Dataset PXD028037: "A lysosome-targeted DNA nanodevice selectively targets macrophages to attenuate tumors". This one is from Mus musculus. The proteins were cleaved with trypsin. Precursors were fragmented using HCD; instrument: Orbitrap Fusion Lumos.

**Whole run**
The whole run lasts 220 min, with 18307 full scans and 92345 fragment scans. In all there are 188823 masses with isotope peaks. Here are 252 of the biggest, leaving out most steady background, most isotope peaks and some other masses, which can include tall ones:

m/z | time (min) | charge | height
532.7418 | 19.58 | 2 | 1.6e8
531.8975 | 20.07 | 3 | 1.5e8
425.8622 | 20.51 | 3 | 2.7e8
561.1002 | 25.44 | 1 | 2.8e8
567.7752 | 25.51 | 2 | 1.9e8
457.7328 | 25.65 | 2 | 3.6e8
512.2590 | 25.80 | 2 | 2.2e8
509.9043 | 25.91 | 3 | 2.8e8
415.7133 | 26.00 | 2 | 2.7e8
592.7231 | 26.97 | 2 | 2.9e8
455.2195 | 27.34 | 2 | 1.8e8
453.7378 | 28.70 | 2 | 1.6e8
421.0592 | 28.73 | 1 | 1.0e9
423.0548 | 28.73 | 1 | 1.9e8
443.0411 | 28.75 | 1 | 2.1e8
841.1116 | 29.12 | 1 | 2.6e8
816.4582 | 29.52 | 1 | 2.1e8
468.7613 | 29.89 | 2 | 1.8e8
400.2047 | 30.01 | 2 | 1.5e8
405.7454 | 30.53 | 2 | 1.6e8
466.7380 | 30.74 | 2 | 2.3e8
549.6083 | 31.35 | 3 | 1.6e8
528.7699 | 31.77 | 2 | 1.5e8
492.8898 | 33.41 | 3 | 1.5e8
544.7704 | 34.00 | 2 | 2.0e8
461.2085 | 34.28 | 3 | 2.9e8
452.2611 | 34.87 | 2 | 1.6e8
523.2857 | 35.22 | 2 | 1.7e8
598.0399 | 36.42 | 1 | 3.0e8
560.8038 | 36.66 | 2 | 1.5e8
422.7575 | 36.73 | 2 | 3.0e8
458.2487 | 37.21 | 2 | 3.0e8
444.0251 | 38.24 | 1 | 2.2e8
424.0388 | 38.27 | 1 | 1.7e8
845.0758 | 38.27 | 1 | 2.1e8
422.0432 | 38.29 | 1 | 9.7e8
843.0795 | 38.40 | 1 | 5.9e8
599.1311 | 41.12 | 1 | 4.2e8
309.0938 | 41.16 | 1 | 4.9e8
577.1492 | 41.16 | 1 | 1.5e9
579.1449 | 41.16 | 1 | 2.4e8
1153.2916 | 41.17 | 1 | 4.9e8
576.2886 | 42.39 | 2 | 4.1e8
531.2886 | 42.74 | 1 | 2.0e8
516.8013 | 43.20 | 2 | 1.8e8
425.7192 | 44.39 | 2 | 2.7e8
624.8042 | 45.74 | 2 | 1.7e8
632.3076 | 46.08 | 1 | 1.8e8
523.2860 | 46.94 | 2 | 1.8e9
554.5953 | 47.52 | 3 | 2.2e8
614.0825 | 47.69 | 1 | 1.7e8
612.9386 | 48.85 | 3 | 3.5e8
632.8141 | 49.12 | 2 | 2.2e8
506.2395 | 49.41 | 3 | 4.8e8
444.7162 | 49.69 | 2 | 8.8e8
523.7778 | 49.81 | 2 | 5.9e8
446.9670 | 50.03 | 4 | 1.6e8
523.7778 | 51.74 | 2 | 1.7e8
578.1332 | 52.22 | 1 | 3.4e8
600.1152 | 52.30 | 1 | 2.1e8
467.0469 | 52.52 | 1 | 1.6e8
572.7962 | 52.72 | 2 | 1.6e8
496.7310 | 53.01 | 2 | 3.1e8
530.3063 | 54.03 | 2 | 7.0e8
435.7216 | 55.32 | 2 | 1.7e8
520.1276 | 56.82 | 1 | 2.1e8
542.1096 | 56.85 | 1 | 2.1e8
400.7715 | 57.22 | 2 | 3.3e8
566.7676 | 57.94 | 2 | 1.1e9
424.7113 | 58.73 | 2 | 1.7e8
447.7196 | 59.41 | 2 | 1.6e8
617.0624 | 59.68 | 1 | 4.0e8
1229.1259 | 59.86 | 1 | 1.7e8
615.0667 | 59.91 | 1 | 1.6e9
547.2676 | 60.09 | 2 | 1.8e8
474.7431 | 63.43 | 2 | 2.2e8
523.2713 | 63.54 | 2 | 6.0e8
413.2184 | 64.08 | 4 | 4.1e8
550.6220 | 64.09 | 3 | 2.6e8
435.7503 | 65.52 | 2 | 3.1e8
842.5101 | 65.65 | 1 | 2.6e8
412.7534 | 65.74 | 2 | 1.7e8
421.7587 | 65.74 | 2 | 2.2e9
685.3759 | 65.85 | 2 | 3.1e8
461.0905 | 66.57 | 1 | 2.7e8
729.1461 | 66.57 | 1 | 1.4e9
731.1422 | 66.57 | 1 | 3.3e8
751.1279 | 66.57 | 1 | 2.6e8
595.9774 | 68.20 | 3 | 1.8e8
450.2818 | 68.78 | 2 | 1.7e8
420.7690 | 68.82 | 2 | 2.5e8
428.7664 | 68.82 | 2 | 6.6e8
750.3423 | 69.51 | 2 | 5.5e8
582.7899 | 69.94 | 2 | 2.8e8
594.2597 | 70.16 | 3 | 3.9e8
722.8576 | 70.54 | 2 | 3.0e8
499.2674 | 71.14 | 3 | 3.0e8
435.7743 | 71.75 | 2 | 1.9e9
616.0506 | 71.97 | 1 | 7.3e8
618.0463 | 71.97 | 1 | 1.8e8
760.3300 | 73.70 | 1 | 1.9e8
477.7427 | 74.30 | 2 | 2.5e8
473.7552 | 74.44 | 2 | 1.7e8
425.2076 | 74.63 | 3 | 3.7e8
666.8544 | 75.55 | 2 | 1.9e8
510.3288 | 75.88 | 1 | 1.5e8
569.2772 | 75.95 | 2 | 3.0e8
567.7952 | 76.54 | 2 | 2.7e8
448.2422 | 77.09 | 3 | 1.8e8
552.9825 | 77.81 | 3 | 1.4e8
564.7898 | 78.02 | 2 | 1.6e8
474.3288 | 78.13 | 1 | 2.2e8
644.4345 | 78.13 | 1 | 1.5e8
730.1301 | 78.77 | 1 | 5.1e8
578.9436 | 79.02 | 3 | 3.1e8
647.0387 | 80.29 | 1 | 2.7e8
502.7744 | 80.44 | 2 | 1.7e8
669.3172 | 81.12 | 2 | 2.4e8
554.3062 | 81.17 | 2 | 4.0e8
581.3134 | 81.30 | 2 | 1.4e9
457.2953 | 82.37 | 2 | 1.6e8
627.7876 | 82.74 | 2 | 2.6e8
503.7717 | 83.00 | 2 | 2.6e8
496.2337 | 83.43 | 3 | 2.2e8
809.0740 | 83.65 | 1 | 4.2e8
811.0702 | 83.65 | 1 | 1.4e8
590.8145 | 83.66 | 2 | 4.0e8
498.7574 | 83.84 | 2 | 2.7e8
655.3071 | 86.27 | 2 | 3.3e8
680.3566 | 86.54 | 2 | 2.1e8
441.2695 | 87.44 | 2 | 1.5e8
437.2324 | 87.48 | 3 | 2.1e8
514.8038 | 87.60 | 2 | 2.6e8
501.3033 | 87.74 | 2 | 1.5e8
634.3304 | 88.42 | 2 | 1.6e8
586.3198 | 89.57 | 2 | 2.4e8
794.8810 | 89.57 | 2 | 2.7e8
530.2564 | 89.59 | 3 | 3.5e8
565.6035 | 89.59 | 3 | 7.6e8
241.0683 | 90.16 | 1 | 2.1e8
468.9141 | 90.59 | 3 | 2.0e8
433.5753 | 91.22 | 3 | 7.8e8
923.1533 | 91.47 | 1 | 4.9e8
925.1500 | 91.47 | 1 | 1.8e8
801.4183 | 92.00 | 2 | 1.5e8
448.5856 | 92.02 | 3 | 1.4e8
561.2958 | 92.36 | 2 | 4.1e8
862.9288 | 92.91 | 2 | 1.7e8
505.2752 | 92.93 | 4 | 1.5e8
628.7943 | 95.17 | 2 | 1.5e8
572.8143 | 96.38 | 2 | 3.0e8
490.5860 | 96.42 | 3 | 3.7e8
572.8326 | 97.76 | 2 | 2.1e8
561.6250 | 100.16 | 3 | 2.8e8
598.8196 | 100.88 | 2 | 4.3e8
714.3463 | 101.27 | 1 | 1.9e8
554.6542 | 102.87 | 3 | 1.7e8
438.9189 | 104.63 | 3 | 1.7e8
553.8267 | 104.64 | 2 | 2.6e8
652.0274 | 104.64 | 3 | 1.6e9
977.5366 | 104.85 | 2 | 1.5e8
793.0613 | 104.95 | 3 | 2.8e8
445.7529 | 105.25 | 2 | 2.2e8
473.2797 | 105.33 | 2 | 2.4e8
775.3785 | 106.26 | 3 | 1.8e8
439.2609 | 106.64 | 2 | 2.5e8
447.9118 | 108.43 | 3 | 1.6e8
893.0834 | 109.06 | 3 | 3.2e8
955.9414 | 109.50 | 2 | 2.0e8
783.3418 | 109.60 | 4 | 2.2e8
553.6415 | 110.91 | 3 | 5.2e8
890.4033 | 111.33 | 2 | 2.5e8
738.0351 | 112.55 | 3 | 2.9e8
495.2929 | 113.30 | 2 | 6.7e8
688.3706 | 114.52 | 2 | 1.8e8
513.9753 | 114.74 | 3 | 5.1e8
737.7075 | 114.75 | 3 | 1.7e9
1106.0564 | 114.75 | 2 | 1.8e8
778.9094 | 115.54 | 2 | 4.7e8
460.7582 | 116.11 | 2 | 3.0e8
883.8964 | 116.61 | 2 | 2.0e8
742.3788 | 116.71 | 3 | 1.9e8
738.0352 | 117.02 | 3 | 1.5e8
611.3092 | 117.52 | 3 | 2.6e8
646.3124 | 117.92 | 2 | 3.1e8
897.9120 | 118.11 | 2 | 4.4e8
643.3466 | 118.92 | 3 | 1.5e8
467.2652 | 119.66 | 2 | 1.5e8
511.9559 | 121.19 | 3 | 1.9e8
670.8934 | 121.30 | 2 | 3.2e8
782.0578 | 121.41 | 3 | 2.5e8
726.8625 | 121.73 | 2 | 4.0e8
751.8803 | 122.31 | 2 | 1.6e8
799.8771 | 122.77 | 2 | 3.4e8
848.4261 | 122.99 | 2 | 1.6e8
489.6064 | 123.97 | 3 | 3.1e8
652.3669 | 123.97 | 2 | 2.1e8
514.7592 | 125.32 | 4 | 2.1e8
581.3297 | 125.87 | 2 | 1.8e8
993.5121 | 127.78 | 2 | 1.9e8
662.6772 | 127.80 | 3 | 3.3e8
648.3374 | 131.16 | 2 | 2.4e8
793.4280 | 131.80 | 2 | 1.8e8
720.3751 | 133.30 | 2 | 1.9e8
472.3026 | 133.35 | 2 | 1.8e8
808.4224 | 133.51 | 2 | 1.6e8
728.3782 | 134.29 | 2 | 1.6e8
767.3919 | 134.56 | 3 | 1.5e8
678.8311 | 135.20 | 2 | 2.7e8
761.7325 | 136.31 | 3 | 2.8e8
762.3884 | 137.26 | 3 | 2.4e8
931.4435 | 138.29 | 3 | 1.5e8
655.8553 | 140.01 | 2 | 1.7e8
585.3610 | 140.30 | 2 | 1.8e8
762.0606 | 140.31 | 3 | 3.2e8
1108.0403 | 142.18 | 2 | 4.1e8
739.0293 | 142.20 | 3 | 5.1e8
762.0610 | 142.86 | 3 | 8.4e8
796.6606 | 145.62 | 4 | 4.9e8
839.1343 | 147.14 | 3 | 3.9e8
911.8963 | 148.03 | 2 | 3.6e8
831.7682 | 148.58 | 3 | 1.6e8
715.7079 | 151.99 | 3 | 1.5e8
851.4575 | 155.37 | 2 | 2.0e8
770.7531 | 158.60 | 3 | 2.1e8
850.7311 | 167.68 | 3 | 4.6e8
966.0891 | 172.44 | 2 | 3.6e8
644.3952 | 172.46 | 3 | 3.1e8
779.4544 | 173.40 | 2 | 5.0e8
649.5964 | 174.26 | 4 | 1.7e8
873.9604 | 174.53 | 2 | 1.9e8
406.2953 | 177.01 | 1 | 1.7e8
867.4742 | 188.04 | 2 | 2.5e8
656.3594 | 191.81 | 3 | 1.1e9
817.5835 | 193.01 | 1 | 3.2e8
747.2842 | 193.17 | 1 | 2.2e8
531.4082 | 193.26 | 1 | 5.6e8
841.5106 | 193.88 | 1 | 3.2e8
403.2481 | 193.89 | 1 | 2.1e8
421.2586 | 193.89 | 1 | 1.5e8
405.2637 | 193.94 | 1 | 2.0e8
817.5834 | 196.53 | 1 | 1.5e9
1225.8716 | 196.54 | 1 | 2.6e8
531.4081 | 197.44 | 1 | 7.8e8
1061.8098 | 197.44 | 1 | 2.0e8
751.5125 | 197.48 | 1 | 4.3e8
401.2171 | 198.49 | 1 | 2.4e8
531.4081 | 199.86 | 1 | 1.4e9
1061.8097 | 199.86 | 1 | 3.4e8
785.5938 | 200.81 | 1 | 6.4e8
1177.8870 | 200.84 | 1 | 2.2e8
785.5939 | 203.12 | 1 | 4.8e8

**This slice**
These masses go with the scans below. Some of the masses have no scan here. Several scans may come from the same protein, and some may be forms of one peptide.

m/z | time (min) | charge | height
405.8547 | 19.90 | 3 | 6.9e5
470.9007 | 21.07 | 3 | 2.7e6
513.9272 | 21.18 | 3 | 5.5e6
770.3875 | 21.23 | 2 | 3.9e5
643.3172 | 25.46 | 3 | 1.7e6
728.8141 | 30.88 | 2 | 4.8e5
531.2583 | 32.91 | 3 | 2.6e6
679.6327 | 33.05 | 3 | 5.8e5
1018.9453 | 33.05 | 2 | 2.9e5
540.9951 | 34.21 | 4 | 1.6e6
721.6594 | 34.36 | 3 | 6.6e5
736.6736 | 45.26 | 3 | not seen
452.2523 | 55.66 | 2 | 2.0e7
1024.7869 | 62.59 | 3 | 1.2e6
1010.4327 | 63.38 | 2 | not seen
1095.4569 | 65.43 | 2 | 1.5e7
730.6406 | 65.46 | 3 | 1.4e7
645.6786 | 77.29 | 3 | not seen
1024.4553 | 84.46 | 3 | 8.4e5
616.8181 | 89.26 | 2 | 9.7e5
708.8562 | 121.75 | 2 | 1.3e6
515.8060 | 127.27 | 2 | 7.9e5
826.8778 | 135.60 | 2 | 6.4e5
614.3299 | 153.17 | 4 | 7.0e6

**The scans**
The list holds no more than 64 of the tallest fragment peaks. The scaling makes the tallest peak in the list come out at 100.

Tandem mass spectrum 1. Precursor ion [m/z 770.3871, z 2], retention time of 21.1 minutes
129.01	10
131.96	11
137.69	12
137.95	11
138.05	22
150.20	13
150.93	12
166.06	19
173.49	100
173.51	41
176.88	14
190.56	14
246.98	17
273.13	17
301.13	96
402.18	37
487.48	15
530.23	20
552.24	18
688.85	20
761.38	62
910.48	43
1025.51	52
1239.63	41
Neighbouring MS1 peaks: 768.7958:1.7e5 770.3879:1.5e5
Best hit: YHTIN[+0.9840]GHNAEVRK [very likely, 90%]
From: Heterogeneous nuclear ribonucleoproteins A2/B1 (Hnrnpa2b1, O88569)
Assigned peaks: y8 (910.48), y9 +N[+0.9840] (1025.51), y11 +TI (1239.63), y12²⁺ +H (688.85), b2 +YH (301.13), b3 +T (402.18), a2 (273.13), prec-H2O²⁺ (761.38)

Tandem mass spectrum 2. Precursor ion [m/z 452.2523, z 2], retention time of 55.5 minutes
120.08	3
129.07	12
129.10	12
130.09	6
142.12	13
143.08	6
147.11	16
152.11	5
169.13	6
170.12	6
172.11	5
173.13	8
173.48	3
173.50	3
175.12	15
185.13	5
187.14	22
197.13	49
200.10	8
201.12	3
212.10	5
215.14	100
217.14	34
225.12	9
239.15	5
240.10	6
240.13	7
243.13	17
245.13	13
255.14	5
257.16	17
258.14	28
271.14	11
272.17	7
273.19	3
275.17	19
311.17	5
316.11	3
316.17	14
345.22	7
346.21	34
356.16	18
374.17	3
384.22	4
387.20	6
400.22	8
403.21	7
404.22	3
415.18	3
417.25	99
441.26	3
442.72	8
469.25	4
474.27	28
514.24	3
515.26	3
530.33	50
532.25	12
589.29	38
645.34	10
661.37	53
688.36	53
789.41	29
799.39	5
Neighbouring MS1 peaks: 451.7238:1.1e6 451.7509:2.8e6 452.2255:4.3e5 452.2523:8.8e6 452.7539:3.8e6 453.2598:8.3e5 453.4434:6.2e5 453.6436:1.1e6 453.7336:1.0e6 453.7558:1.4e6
Best hit: EIMIAAQK [near certain, 99%]
From: Cytochrome c oxidase subunit 5B, mitochondrial (Cox5b, P19536)
Assigned peaks: y1 +K (147.11), y2 +Q (275.17), y3 +A (346.21), y4 +A (417.25), y5 +I (530.33), y6 +M (661.37), b2 +EI (243.13), b3 +M (374.17), y1-H2O (129.10), y1-NH3 (130.09), y2-H2O (257.16), y2-NH3 (258.14), y4-NH3 (400.22), b2-H2O (225.12), b3-H2O (356.16), b4-H2O (469.25), a2 (215.14), internal AA (143.08), internal IA (185.13), internal AQ (200.10), internal IM-CO (217.14), internal IM (245.13), internal AAQ (271.14), internal MIA (316.17), internal IAAQ (384.22), internal MIAA (387.20)
Another precursor seems to contribute: LTVDEAVR (2+, m/z 451.75): y1 (175.12), y3 (345.22), y4 (474.27), y5 (589.29), y6 (688.36), y7 (789.41)

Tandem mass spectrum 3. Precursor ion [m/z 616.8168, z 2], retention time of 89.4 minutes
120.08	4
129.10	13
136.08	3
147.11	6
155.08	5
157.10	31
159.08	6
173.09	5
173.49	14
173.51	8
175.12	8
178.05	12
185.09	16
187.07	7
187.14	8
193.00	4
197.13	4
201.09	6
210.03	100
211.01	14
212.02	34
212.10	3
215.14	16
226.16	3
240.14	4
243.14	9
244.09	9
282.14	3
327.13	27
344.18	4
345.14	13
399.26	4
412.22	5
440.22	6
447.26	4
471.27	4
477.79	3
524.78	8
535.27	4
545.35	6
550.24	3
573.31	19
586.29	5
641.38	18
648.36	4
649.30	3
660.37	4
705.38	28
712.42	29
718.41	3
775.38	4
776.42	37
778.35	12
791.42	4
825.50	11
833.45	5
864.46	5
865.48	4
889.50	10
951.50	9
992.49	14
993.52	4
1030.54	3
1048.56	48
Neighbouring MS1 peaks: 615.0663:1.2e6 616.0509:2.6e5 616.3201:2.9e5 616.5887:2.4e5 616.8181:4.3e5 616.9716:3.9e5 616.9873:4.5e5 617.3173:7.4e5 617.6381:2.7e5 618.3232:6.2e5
Best hit: SPPSGFDSVIAR [near certain, 99%]
From: Protein mono-ADP-ribosyltransferase PARP3 (Parp3, Q3ULW8)
Assigned peaks: y1 +R (175.12), y5 (545.35), y6 +D (660.37), y8 +GF (864.46), y9 +S (951.50), y10 +P (1048.56), y10²⁺ (524.78), y11²⁺ +P (573.31), b2 +SP (185.09), b3 +P (282.14), y10-H2O (1030.54), a2 (157.10), imm(F) (120.08)

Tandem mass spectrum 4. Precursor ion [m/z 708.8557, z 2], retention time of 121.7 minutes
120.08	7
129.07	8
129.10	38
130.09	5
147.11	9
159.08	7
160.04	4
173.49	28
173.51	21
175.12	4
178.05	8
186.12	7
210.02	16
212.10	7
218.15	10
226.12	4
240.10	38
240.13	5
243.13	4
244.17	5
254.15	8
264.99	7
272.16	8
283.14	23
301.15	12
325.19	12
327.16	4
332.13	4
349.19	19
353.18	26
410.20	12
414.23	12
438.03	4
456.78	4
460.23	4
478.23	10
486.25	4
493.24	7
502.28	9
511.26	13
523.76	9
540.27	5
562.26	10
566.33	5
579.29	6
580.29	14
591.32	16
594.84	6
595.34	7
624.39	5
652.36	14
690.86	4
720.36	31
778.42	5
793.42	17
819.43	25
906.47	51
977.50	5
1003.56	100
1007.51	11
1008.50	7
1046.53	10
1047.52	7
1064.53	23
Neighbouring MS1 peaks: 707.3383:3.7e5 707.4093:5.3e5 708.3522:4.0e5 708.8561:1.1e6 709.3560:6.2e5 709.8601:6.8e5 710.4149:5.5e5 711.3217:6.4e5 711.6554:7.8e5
Best hit: [-17.0265]-QQLGTSVELEMAK [near certain, 99%]
From: Tropomodulin-3 (Tmod3, Q9JHJ0)
Assigned peaks: y1 +K (147.11), y2 +A (218.15), y3 +M (349.19), y4 +E (478.23), y5 +L (591.32), y6 +E (720.36), y7 +V (819.43), y8 +S (906.47), y9 +T (1007.51), y10 +G (1064.53), b2 +[-17.0265]-QQ (240.10), b3 +L (353.18), b4 +G (410.20), b5 +T (511.26), y1-H2O (129.10), y1-NH3 (130.09), y10-H2O (1046.53), y10-H2O²⁺ (523.76), b5-H2O (493.24), a2 (212.10), a3 (325.19), internal GT (159.08), internal EL (243.13), internal LGT-H2O (254.15), internal LGT (272.16), internal EMA (332.13)

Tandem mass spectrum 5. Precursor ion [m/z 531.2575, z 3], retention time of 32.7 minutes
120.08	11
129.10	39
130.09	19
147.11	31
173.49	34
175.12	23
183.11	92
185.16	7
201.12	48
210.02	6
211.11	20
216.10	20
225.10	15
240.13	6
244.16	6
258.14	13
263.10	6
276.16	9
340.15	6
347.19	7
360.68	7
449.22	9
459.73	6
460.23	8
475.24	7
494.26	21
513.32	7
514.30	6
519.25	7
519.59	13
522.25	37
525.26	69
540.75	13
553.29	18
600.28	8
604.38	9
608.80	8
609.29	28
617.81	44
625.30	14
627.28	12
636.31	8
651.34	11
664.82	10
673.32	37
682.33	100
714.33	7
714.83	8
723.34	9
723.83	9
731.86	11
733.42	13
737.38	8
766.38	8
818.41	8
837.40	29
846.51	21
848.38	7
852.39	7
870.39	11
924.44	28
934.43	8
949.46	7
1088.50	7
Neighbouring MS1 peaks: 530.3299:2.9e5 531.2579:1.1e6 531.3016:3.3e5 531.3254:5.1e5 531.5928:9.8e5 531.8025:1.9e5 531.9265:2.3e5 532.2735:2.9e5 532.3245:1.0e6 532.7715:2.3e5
Best hit: EVEERPDKDFAEK [near certain, 99%]
From: Leucine-rich repeat flightless-interacting protein 1 (Lrrfip1, Q3UZ39)
Assigned peaks: y1 +K (147.11), y2 +E (276.16), y3 +A (347.19), y4 +F (494.26), y5 +D (609.29), y6 +K (737.38), y8 +PD (949.46), y8²⁺ (475.24), y9²⁺ +R (553.29), y10²⁺ +E (617.81), y11²⁺ +E (682.33), y12²⁺ +V (731.86), y1-H2O (129.10), y1-NH3 (130.09), y2-H2O (258.14), y6-NH3²⁺ (360.68), y10-H2O²⁺ (608.80), y11-H2O²⁺ (673.32), b2-H2O (211.11), b3-H2O (340.15), b5-H2O (625.30), b9-H2O²⁺ (540.75), b12-H2O²⁺ (714.33), a2 (201.12), prec-H2O³⁺ (525.26), internal DF (263.10), imm(F) (120.08), b12-H2O²⁺ 13C (714.83)

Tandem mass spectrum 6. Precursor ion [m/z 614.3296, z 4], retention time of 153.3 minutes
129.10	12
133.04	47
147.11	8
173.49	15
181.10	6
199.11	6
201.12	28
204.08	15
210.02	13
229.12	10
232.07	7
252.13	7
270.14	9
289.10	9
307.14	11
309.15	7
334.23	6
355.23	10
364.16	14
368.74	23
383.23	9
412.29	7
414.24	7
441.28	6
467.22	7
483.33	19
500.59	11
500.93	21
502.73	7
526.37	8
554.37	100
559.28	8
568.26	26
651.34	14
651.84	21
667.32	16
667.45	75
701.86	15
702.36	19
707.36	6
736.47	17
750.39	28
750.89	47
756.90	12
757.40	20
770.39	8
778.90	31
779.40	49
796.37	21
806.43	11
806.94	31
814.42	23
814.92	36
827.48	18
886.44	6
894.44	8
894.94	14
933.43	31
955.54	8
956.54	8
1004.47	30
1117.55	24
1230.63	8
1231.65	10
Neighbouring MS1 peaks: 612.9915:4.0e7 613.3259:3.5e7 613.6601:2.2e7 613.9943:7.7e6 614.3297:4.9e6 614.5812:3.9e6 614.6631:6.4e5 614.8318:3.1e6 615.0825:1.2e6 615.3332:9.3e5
Best hit: KGLIAAIC[+57.0215]AGPTALLAHEVGFGC[+57.0215]K [near certain, 99%]
From: Parkinson disease protein 7 homolog (Park7, Q99LX0)
Assigned peaks: y1 +K (147.11), y2 +C[+57.0215] (307.14), y3 +G (364.16), y5 +GF (568.26), y6 +V (667.32), y7 +E (796.37), y8 +H (933.43), y8²⁺ (467.22), y9 +A (1004.47), y9²⁺ (502.73), y10 +L (1117.55), y10²⁺ (559.28), y11 +L (1230.63), y12²⁺ +A (651.34), y13²⁺ +T (701.86), y14²⁺ +P (750.39), y14³⁺ (500.59), y15²⁺ +G (778.90), y16²⁺ +A (814.42), y17²⁺ +C[+57.0215] (894.44), b4 (412.29), b5 +A (483.33), b6 +A (554.37), b7 +I (667.45), b7²⁺ (334.23), b8 +C[+57.0215] (827.48), b8²⁺ (414.24), b10 +AG (955.54), y1-H2O (129.10), y15-NH3²⁺ (770.39), a6 (526.37), internal PT-H2O (181.10), internal PT (199.11), internal EV-CO (201.12), internal C[+57.0215]A-CO (204.08), internal EV (229.12), internal C[+57.0215]A (232.07), internal PTA-H2O (252.13), internal PTA (270.14), internal C[+57.0215]AG (289.10), internal GLIA (355.23), internal PTAL (383.23), imm(C(cam)) (133.04), y12²⁺ 13C (651.84), y13²⁺ 13C (702.36), y14²⁺ 13C (750.89), y15²⁺ 13C (779.40), y16²⁺ 13C (814.92), y17²⁺ 13C (894.94), b10 13C (956.54), y11 13C (1231.65)

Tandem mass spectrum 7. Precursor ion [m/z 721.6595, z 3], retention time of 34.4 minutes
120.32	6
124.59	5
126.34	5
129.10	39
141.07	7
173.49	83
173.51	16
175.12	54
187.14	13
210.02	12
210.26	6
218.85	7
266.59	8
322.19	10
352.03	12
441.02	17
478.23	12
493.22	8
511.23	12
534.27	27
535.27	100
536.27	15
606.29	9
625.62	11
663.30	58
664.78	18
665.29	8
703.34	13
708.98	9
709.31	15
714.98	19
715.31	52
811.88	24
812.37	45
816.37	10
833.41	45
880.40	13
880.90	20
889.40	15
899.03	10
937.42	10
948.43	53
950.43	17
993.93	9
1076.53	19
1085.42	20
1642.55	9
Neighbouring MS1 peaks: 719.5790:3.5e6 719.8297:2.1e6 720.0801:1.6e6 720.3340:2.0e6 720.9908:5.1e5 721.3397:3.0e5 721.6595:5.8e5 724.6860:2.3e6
Best hit: GTENHGESC[+57.0215]LKDGLGQSSER isolated at M+2 [near certain, 99%]
From: Leucine-rich repeat flightless-interacting protein 1 (Lrrfip1, Q3UZ39)
Assigned peaks: y1 +R (175.12), y4 +SSE (478.23), y5 +Q (606.29), y6 +G (663.30), y8 +GL (833.41), y9 +D (948.43), y10 +K (1076.53), y15²⁺ (811.88), y16²⁺ +H (880.40), y17²⁺ +N (937.42), b10 (1085.42), b12²⁺ +KD (664.78), b19²⁺ (993.93), b2-H2O (141.07), prec-H2O³⁺ (714.98), prec-NH3³⁺ (715.31), y16²⁺ 13C (880.90)

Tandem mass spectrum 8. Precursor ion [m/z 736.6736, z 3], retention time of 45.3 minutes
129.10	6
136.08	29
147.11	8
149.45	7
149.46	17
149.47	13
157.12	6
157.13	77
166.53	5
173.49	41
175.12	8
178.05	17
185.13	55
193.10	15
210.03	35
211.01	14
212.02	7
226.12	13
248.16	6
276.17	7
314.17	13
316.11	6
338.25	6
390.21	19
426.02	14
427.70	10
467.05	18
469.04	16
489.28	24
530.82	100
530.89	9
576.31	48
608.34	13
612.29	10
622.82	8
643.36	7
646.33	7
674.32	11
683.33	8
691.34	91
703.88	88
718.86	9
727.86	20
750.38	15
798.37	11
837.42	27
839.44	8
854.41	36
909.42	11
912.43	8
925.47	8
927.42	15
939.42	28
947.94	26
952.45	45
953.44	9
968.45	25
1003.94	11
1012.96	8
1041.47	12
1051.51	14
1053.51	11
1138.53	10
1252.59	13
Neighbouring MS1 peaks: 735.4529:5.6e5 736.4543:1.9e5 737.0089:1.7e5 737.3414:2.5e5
Best hit: AIEPQKEEADENYN[+0.9840]SVNTR [near certain, 99%]
From: Syntaxin-4 (Stx4, P70452)
Assigned peaks: y1 +R (175.12), y2 +T (276.17), y3 +N (390.21), y4 +V (489.28), y5 +S (576.31), y6 +N[+0.9840] (691.34), y7 +Y (854.41), y7²⁺ (427.70), y8 +N (968.45), y16²⁺ (947.94), b2 +AI (185.13), b3 +E (314.17), b8 (925.47), y6-NH3 (674.32), y16-NH3²⁺ (939.42), y17-NH3²⁺ (1003.94), a2 (157.13), internal PQ (226.12), imm(Y) (136.08)

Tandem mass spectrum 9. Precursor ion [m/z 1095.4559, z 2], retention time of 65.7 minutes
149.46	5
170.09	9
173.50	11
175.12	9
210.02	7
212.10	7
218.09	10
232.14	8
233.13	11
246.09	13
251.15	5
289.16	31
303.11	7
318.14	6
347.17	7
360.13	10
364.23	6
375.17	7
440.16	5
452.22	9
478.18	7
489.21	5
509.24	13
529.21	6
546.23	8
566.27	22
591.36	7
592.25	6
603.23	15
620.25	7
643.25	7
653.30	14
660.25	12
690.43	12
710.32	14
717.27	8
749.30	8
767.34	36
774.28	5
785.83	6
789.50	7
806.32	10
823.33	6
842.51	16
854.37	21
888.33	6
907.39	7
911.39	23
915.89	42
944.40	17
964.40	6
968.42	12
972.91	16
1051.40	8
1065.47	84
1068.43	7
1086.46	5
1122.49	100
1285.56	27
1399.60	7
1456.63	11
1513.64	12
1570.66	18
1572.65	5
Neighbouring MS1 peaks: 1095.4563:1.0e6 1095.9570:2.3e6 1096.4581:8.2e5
Best hit: NMGGPYGGGNYGPGGSGGSGGYGGR [near certain, 99%]
From: Heterogeneous nuclear ribonucleoproteins A2/B1 (Hnrnpa2b1, O88569)
Assigned peaks: y1 +R (175.12), y2 +G (232.14), y3 +G (289.16), y4 +Y (452.22), y5 +G (509.24), y6 +G (566.27), y7 +S (653.30), y8 +G (710.32), y9 +G (767.34), y10 +S (854.37), y11 +G (911.39), y12 +G (968.42), y13 +P (1065.47), y14 +G (1122.49), y15 +Y (1285.56), y16 +N (1399.60), y17 +G (1456.63), y18 +G (1513.64), y19 +G (1570.66), y19²⁺ (785.83), y21²⁺ +PY (915.89), y22²⁺ +G (944.40), y23²⁺ +G (972.91), b2 +NM (246.09), b3 +G (303.11), b4 +G (360.13), b6 +PY (620.25), b11 (1068.43), y21-NH3²⁺ (907.39), y23-NH3²⁺ (964.40), b5-NH3 (440.16), b6-NH3 (603.23), b8-NH3 (717.27), b9-NH3 (774.28), b10-NH3 (888.33), b11-NH3 (1051.40), a2 (218.09), a6 (592.25), prec-H2O²⁺ (1086.46), internal GGP (212.10), internal GPY (318.14), internal GGPY (375.17), internal PYGGGN (546.23)

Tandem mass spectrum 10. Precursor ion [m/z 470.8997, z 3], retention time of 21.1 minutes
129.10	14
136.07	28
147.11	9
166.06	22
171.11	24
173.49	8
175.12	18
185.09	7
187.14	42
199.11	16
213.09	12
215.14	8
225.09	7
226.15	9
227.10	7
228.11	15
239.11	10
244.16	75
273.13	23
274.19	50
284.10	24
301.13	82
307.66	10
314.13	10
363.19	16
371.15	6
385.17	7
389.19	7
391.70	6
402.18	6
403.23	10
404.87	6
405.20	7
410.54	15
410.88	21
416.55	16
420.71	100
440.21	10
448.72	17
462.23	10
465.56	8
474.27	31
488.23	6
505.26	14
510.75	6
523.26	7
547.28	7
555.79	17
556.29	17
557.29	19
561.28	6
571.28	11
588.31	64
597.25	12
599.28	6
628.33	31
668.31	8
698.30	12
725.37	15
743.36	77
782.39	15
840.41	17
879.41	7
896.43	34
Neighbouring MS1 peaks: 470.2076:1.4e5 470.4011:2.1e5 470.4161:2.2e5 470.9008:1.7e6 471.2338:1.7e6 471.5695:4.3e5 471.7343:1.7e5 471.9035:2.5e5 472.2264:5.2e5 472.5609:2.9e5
Against scan 1, this peptide measures about 129.08 Da lighter. Recurring here: scan 1's b2 and b3. Moved by the same mass: scan 1's y9 to 896.43 (y8 here).
Best hit: YHTINGHNAEVR [near certain, 99%]
From: Heterogeneous nuclear ribonucleoproteins A2/B1 (Hnrnpa2b1, O88569)
Assigned peaks: y1 +R (175.12), y2 +V (274.19), y3 +E (403.23), y4 +A (474.27), y5 +N (588.31), y6 +H (725.37), y6²⁺ (363.19), y7 +G (782.39), y7²⁺ (391.70), y8 +N (896.43), y8²⁺ (448.72), y9²⁺ +I (505.26), y10²⁺ +T (555.79), y11³⁺ +H (416.55), b2 +YH (301.13), b3 +T (402.18), y5-NH3 (571.28), y8-NH3 (879.41), y8-NH3²⁺ (440.21), y10-NH3²⁺ (547.28), b6-H2O (668.31), a2 (273.13), imm(Y) (136.07), y10²⁺ 13C (556.29)
Another precursor seems to contribute: TPDASPEPK (2+, m/z 471.23): y1 (147.11), b2 (199.11), y2 (244.16), b3 (314.13), b4 (385.17), y5 (557.29), y6 (628.33), b7 (698.30), y7 (743.36), y8 (840.41)

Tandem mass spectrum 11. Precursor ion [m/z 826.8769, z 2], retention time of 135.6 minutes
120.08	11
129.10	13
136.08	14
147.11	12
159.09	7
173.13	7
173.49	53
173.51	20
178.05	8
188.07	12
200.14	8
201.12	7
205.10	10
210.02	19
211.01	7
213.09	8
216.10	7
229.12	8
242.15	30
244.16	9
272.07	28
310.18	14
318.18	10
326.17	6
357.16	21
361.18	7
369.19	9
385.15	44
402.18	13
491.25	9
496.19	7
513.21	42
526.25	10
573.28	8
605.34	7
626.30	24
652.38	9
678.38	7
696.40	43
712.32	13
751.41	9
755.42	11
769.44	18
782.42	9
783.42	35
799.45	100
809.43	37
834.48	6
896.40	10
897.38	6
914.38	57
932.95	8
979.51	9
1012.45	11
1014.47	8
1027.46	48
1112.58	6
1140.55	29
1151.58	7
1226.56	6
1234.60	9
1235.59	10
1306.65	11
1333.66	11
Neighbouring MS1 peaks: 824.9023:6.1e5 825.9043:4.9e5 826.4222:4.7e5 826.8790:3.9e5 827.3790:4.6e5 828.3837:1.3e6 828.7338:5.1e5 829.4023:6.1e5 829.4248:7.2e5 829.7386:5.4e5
Best hit: C[+57.0215]QLQ[-17.0265]LLDSGESEYK [toss-up, 50%] / C[+57.0215]Q[-17.0265]LQLLDSGESEYK [long shot, 25%]
The fragments leave the site open.
From: Protein mono-ADP-ribosyltransferase PARP3 (Parp3, Q3ULW8), if the peptide is right
Assigned peaks for the first candidate: y1 +K (147.11), y2 +Y (310.18), y4 +SE (526.25), y6 +GE (712.32), y8 +DS (914.38), y9 +L (1027.46), y10 +L (1140.55), b3 +C[+57.0215]QL (402.18), b4 +Q[-17.0265] (513.21), b5 +L (626.30), y1-H2O (129.10), b2-NH3 (272.07), b3-NH3 (385.15), b4-NH3 (496.19), imm(Y) (136.08)

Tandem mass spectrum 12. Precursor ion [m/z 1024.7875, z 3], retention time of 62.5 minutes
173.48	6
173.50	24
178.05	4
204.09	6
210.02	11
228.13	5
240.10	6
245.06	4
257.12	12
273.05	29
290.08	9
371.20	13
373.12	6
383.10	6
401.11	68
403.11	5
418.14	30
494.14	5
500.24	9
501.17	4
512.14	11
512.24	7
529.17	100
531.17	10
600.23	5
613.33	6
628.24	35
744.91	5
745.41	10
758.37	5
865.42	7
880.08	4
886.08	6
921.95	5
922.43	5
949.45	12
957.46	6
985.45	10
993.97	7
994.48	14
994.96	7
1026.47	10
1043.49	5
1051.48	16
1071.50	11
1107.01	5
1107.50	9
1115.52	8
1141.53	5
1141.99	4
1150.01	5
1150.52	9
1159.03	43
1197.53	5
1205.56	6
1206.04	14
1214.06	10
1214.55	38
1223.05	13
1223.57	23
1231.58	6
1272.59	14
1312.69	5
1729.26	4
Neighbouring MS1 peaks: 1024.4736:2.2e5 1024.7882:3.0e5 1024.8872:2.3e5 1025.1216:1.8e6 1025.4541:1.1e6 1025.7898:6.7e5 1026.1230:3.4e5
Best hit: C[+39.9949]EQQVQSQDQENTSDLKNSEQIESHK [likely, 75%]
From: Leucine-rich repeat flightless-interacting protein 1 (Lrrfip1, Q3UZ39), if the peptide is right
Assigned peaks: y3 +SHK (371.20), y4 +E (500.24), y5 +I (613.33), y8 +SEQ (957.46), y9 +N (1071.50), y11 +LK (1312.69), y15²⁺ (865.42), y17²⁺ +QE (993.97), y18²⁺ +D (1051.48), y19²⁺ +Q (1115.52), y20²⁺ +S (1159.03), y21²⁺ +Q (1223.05), y22²⁺ +V (1272.59), b2 +C[+39.9949]E (273.05), b3 +Q (401.11), b4 +Q (529.17), b5 +V (628.24), y17-NH3²⁺ (985.45), y19-NH3²⁺ (1107.01), y20-H2O²⁺ (1150.01), y20-NH3²⁺ (1150.52), y21-H2O²⁺ (1214.06), y21-NH3²⁺ (1214.55), b3-H2O (383.10), b4-NH3 (512.14), a2 (245.06), a3 (373.12), a4 (501.17), internal QV (228.13), internal QQ (257.12), y17²⁺ 13C (994.48)

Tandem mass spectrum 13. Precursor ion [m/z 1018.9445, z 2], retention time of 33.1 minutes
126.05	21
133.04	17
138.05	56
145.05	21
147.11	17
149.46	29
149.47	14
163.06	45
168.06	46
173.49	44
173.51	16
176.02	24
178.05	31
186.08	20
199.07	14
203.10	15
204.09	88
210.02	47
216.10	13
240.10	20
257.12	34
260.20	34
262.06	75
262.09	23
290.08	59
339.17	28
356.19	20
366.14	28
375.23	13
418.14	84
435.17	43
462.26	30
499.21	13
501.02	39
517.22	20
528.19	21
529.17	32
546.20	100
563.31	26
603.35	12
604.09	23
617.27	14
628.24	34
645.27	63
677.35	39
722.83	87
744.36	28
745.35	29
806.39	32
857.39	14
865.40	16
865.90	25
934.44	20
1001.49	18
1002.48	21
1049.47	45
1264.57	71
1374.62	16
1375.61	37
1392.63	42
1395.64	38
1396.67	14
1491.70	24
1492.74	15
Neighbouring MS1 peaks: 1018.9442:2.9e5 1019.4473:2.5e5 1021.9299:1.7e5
Best hit: C[+57.0215]EQQVQSQDQENTSDLK [near certain, 99%]
From: Leucine-rich repeat flightless-interacting protein 1 (Lrrfip1, Q3UZ39)
Assigned peaks: y1 +K (147.11), y2 +L (260.20), y3 +D (375.23), y4 +S (462.26), y5 +T (563.31), y6 +N (677.35), y7 +E (806.39), y8 +Q (934.44), y9 +D (1049.47), y11 +SQ (1264.57), y12 +Q (1392.63), y13 +V (1491.70), b2 +C[+57.0215]E (290.08), b3 +Q (418.14), b4 +Q (546.20), b5 +V (645.27), y12-H2O (1374.62), y12-NH3 (1375.61), y15-H2O²⁺ (865.40), y15-NH3²⁺ (865.90), b4-H2O (528.19), b4-NH3 (529.17), b5-NH3 (628.24), a1 (133.04), a2 (262.09), a5 (617.27), internal QS (216.10), internal QQ (257.12), internal QQV (356.19)

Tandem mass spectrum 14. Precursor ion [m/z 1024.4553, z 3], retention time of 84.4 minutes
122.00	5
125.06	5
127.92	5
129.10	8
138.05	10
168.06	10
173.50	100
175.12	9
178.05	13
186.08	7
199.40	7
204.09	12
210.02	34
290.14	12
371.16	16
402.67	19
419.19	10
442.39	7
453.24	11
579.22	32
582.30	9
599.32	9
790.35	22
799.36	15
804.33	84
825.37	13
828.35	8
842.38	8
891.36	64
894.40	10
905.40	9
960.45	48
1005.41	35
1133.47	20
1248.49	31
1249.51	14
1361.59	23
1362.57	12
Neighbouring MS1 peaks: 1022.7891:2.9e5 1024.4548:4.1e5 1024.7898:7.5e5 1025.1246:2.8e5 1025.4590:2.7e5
Best hit: QNKVEEDGPTEGPTDILDQNSPQC[+57.0215]EDR [near certain, 99%]
From: Leucine-rich repeat flightless-interacting protein 1 (Lrrfip1, Q3UZ39)
Assigned peaks: y1 +R (175.12), y2 +D (290.14), y3 +E (419.19), y4 +C[+57.0215] (579.22), y6 +PQ (804.33), y6²⁺ (402.67), y7 +S (891.36), y8 +N (1005.41), y9 +Q (1133.47), y10 +D (1248.49), y11 +L (1361.59), y15²⁺ (894.40), b5 (599.32), b15²⁺ (799.36), b4-NH3 (453.24), b7-H2O (825.37), b15-H2O²⁺ (790.35), internal DGPT (371.16)

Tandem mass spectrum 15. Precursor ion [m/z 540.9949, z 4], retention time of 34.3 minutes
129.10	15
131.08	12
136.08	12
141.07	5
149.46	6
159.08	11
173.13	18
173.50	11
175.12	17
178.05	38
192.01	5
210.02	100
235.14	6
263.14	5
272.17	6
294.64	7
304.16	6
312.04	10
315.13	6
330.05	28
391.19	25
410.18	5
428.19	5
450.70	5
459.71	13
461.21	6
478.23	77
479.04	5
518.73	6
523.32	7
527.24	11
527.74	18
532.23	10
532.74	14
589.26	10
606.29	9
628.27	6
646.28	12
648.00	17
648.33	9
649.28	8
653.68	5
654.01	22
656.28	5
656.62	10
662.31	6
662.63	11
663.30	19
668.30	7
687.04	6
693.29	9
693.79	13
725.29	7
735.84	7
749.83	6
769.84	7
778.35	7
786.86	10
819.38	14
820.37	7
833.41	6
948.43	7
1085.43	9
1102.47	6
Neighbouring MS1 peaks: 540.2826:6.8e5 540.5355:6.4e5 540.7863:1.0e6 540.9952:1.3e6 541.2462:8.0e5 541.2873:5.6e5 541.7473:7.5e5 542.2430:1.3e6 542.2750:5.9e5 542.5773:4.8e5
Best hit: GTENHGESC[+57.0215]LKDGLGQSSER [near certain, 99%]
From: Leucine-rich repeat flightless-interacting protein 1 (Lrrfip1, Q3UZ39)
Assigned peaks: y1 +R (175.12), y2 +E (304.16), y3 +S (391.19), y4 +S (478.23), y5 +Q (606.29), y6 +G (663.30), y8 +GL (833.41), y9 +D (948.43), y18³⁺ (668.30), b2 +GT (159.08), b7 (725.29), b10 +SC[+57.0215]L (1085.43), b13²⁺ +KDG (693.29), b14²⁺ +L (749.83), b15²⁺ +G (778.35), y4-NH3 (461.21), y5-NH3 (589.26), y5-H2O²⁺ (294.64), y6-NH3 (646.28), b2-H2O (141.07), a2 (131.08), b13²⁺ 13C (693.79)

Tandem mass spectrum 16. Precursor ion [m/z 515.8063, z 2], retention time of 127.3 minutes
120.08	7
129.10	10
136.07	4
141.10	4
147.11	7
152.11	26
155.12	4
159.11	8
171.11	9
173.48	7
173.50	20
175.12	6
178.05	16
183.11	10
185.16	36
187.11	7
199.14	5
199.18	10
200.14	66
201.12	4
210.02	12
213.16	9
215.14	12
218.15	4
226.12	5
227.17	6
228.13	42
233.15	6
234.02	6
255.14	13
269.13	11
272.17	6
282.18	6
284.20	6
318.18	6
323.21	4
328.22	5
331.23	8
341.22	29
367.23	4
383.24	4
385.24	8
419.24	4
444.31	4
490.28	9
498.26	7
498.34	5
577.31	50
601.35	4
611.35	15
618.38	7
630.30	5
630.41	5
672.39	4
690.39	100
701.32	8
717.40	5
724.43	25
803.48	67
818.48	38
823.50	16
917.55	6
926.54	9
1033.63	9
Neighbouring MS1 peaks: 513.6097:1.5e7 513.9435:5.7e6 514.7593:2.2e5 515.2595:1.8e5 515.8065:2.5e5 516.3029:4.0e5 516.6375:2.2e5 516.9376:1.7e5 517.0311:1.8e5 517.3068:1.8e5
Best hit: NLILSAFPR [near certain, 99%]
From: CCR4-NOT transcription complex subunit 1 (Cnot1, Q6ZQ08)
Assigned peaks: y1 +R (175.12), y2 +P (272.17), y3 +F (419.24), y4 +A (490.28), y5 +S (577.31), y6 +L (690.39), y7 +I (803.48), b2 +NL (228.13), b3 +I (341.22), y2-NH3 (255.14), y6-H2O (672.39), b3-H2O (323.21), a2 (200.14), internal LS-H2O (183.11), internal LI-CO (199.18), internal LS (201.12), internal LI (227.17), internal ILSA (385.24), imm(F) (120.08)
Another precursor seems to contribute: LVGMSVLLAK (2+, m/z 515.82): y1 (147.11), b2 (213.16), y2 (218.15), y3 (331.23), y4 (444.31), y6 (630.41), y8 (818.48), y9 (917.55)

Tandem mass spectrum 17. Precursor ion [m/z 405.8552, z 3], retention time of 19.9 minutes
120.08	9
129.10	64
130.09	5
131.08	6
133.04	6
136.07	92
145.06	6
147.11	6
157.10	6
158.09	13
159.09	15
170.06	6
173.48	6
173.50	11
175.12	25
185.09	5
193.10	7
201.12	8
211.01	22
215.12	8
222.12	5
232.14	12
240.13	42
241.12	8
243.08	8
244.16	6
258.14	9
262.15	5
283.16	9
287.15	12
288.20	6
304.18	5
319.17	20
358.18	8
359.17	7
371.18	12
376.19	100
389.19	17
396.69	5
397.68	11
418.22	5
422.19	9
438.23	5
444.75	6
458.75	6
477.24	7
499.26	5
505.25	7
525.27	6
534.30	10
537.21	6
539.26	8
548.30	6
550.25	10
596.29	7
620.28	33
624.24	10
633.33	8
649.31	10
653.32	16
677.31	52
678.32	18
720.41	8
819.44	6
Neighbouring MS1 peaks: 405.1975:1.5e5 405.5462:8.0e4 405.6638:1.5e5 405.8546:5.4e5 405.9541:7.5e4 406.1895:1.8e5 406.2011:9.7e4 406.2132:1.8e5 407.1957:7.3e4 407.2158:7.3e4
Best hit: FRGGSDGYGSGR [near certain, 99%]
From: Heterogeneous nuclear ribonucleoproteins A2/B1 (Hnrnpa2b1, O88569)
Assigned peaks: y1 +R (175.12), y2 +G (232.14), y3 +S (319.17), y4 +G (376.19), y5 +Y (539.26), y6 +G (596.29), b2 +FR (304.18), b4 +GG (418.22), b5 +S (505.25), b6 +D (620.28), b7 +G (677.31), y1-NH3 (158.09), y2-NH3 (215.12), y4-H2O (358.18), y4-NH3 (359.17), b2-NH3 (287.15), a7 (649.31), internal GS (145.06), imm(F) (120.08), imm(Y) (136.07)

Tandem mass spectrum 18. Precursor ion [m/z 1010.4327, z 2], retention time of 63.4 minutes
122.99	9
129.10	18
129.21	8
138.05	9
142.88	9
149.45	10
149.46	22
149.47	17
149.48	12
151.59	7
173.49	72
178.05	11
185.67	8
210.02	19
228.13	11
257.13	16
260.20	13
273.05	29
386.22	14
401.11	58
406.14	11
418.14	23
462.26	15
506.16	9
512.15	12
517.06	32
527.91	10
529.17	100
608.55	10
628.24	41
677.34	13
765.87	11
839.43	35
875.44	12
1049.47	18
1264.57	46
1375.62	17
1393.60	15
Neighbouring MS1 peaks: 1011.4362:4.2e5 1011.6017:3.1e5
Relative to scan 13, this peptide measures about 17.02 Da lighter. The peaks in common include that scan's y2, y4, y6, y9 and y11. Moved by the same mass: that scan's b2 to 273.05, b3 to 401.11, b4 to 529.17, b5 to 628.24.
Best hit: C[+39.9949]EQQVQSQDQENTSDLK [likely, 75%]
From: Leucine-rich repeat flightless-interacting protein 1 (Lrrfip1, Q3UZ39), if the peptide is right
Assigned peaks: y2 +LK (260.20), y4 +SD (462.26), y6 +NT (677.34), y9 +DQE (1049.47), y11 +SQ (1264.57), b2 +C[+39.9949]E (273.05), b3 +Q (401.11), b4 +Q (529.17), b5 +V (628.24), y1-H2O (129.10), y12-NH3 (1375.62), b4-NH3 (512.15), internal QV (228.13), internal QQ (257.13)

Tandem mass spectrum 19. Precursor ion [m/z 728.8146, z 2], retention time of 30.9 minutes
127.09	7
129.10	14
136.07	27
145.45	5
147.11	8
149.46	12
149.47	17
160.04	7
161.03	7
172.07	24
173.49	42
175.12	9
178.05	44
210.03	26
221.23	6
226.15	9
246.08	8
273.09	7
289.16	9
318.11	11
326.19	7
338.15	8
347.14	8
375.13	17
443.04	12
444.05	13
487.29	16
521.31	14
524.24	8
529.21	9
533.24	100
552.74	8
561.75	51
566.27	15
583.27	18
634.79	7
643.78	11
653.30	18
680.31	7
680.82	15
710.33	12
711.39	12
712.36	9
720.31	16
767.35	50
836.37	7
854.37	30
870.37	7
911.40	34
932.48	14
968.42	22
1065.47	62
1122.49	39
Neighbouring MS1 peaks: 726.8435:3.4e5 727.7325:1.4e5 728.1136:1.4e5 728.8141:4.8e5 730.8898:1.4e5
Compared with scan 9, this peptide measures about 733.28 Da lighter. The peaks in common include that scan's y7, y8, y9, y10, y11, y12, y13 and y14.
Best hit: GNYGPGGSGGSGGYGGR [near certain, 99%]
From: Heterogeneous nuclear ribonucleoproteins A2/B1 (Hnrnpa2b1, O88569)
Assigned peaks: y1 +R (175.12), y3 +GG (289.16), y6 +GGY (566.27), y7 +S (653.30), y8 +G (710.33), y9 +G (767.35), y10 +S (854.37), y11 +G (911.40), y12 +G (968.42), y13 +P (1065.47), y13²⁺ (533.24), y14 +G (1122.49), y14²⁺ (561.75), b2 +GN (172.07), y10-H2O (836.37), y13-H2O²⁺ (524.24), y14-H2O²⁺ (552.74), b3-NH3 (318.11), b4-NH3 (375.13), b6-NH3 (529.21), prec-NH3²⁺ (720.31), imm(Y) (136.07)

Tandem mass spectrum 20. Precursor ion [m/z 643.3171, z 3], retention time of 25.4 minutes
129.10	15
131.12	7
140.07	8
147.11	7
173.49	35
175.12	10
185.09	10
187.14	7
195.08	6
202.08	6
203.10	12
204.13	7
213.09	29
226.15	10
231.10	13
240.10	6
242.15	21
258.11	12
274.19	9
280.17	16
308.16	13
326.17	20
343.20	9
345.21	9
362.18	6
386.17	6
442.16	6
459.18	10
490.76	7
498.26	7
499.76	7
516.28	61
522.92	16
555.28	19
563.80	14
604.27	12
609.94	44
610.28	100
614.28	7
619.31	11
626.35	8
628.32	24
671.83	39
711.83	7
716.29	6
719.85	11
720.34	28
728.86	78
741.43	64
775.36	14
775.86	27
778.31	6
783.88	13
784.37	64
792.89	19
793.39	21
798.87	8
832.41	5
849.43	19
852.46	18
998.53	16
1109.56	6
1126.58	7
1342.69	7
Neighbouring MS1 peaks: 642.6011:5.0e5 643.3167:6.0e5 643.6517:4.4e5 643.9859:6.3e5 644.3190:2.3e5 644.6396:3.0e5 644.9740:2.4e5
Best hit: ETLQNSEQEQPKPNTGK [near certain, 99%]
From: Leucine-rich repeat flightless-interacting protein 1 (Lrrfip1, Q3UZ39)
Assigned peaks: y1 +K (147.11), y2 +G (204.13), y5 +PNT (516.28), y7 +PK (741.43), y9 +EQ (998.53), y9²⁺ (499.76), y10 +Q (1126.58), y10²⁺ (563.80), y11²⁺ +E (628.32), y12²⁺ +S (671.83), y13²⁺ +N (728.86), y14²⁺ +Q (792.89), y15²⁺ +L (849.43), b2 +ET (231.10), y1-H2O (129.10), y5-H2O (498.26), y8-NH3 (852.46), y9-H2O²⁺ (490.76), y10-NH3 (1109.56), y10-NH3²⁺ (555.28), y11-H2O²⁺ (619.31), y13-H2O²⁺ (719.85), y13-NH3²⁺ (720.34), y14-H2O²⁺ (783.88), y14-NH3²⁺ (784.37), b2-H2O (213.09), b3-H2O (326.17), a2 (203.10), internal NS (202.08), internal PK (226.15), internal EQ-H2O (240.10), internal LQ (242.15), internal EQ (258.11), internal TLQ (343.20), internal QEQ (386.17), internal QNSE (459.18), y14²⁺ 13C (793.39)

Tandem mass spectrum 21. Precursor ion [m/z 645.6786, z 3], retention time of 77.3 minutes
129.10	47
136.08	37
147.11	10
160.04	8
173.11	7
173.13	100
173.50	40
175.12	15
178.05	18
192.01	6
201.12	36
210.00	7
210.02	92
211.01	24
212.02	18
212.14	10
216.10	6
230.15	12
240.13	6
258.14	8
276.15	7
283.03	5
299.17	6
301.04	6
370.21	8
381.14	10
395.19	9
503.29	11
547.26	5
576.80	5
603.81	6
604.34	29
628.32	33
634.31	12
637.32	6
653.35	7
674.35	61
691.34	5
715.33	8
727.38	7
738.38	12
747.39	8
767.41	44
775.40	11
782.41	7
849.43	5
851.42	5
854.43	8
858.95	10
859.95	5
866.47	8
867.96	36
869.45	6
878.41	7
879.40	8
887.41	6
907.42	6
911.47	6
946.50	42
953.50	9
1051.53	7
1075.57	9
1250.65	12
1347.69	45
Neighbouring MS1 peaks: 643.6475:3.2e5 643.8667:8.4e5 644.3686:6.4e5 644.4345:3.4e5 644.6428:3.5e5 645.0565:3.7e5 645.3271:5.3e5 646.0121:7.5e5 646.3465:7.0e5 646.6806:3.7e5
Best hit: TVGTTKPPAESVYTSLQR [near certain, 99%]
From: NFAT activation molecule 1 (Nfam1, Q8R4V1)
Assigned peaks: y1 +R (175.12), y4 +SLQ (503.29), y5 +T (604.34), y6 +Y (767.41), y7 +V (866.47), y8 +S (953.50), y11 +PAE (1250.65), y12 +P (1347.69), y12²⁺ (674.35), y16²⁺ (867.96), b2 +TV (201.12), b3 +G (258.14), y7-NH3 (849.43), y16-H2O²⁺ (858.95), b3-H2O (240.13), b11-H2O (1051.53), a2 (173.13), a3 (230.15), internal PPAE (395.19), imm(Y) (136.08)

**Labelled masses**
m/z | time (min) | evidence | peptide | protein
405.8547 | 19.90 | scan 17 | FRGGSDGYGSGR | Hnrnpa2b1
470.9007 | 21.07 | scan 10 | YHTINGHNAEVR | Hnrnpa2b1
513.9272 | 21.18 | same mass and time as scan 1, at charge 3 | YHTIN[+0.9840]GHNAEVRK | Hnrnpa2b1
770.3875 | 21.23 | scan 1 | YHTIN[+0.9840]GHNAEVRK | Hnrnpa2b1
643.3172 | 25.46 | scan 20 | ETLQNSEQEQPKPNTGK | Lrrfip1
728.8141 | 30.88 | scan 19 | GNYGPGGSGGSGGYGGR | Hnrnpa2b1
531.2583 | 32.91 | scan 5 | EVEERPDKDFAEK | Lrrfip1
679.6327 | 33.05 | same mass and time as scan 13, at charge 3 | C[+57.0215]EQQVQSQDQENTSDLK | Lrrfip1
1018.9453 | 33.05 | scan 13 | C[+57.0215]EQQVQSQDQENTSDLK | Lrrfip1
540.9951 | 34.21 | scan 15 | GTENHGESC[+57.0215]LKDGLGQSSER | Lrrfip1
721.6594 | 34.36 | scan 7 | GTENHGESC[+57.0215]LKDGLGQSSER isolated at M+2 | Lrrfip1
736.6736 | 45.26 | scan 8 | AIEPQKEEADENYN[+0.9840]SVNTR | Stx4
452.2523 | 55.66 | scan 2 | EIMIAAQK | Cox5b
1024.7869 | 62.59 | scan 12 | C[+39.9949]EQQVQSQDQENTSDLKNSEQIESHK (uncertain) | Lrrfip1, if the peptide is right
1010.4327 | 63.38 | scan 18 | C[+39.9949]EQQVQSQDQENTSDLK (uncertain) | Lrrfip1, if the peptide is right
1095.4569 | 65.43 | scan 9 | NMGGPYGGGNYGPGGSGGSGGYGGR | Hnrnpa2b1
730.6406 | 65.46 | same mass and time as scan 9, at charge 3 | NMGGPYGGGNYGPGGSGGSGGYGGR | Hnrnpa2b1
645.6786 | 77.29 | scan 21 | TVGTTKPPAESVYTSLQR | Nfam1
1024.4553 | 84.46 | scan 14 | QNKVEEDGPTEGPTDILDQNSPQC[+57.0215]EDR | Lrrfip1
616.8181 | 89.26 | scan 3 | SPPSGFDSVIAR | Parp3
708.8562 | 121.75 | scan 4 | [-17.0265]-QQLGTSVELEMAK | Tmod3
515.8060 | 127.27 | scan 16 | NLILSAFPR | Cnot1
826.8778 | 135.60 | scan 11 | C[+57.0215]QLQ[-17.0265]LLDSGESEYK (only a guess) | Parp3, if the peptide is right
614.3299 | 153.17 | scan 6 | KGLIAAIC[+57.0215]AGPTALLAHEVGFGC[+57.0215]K | Park7

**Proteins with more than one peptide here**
- Scans 1, 9, 10, 17 and 19: 5 peptides of Heterogeneous nuclear ribonucleoproteins A2/B1 (Hnrnpa2b1, O88569). These scans cover residues 174-186, 227-238 and 326-350 of its 353 residues.
- Scans 5, 7, 13, 14, 15 and 20: 5 peptides of Leucine-rich repeat flightless-interacting protein 1 (Lrrfip1, Q3UZ39). These scans cover residues 51-63, 260-276, 311-327, 436-455 and 629-655 of its 729 residues. Scans 12 and 18 may belong here too.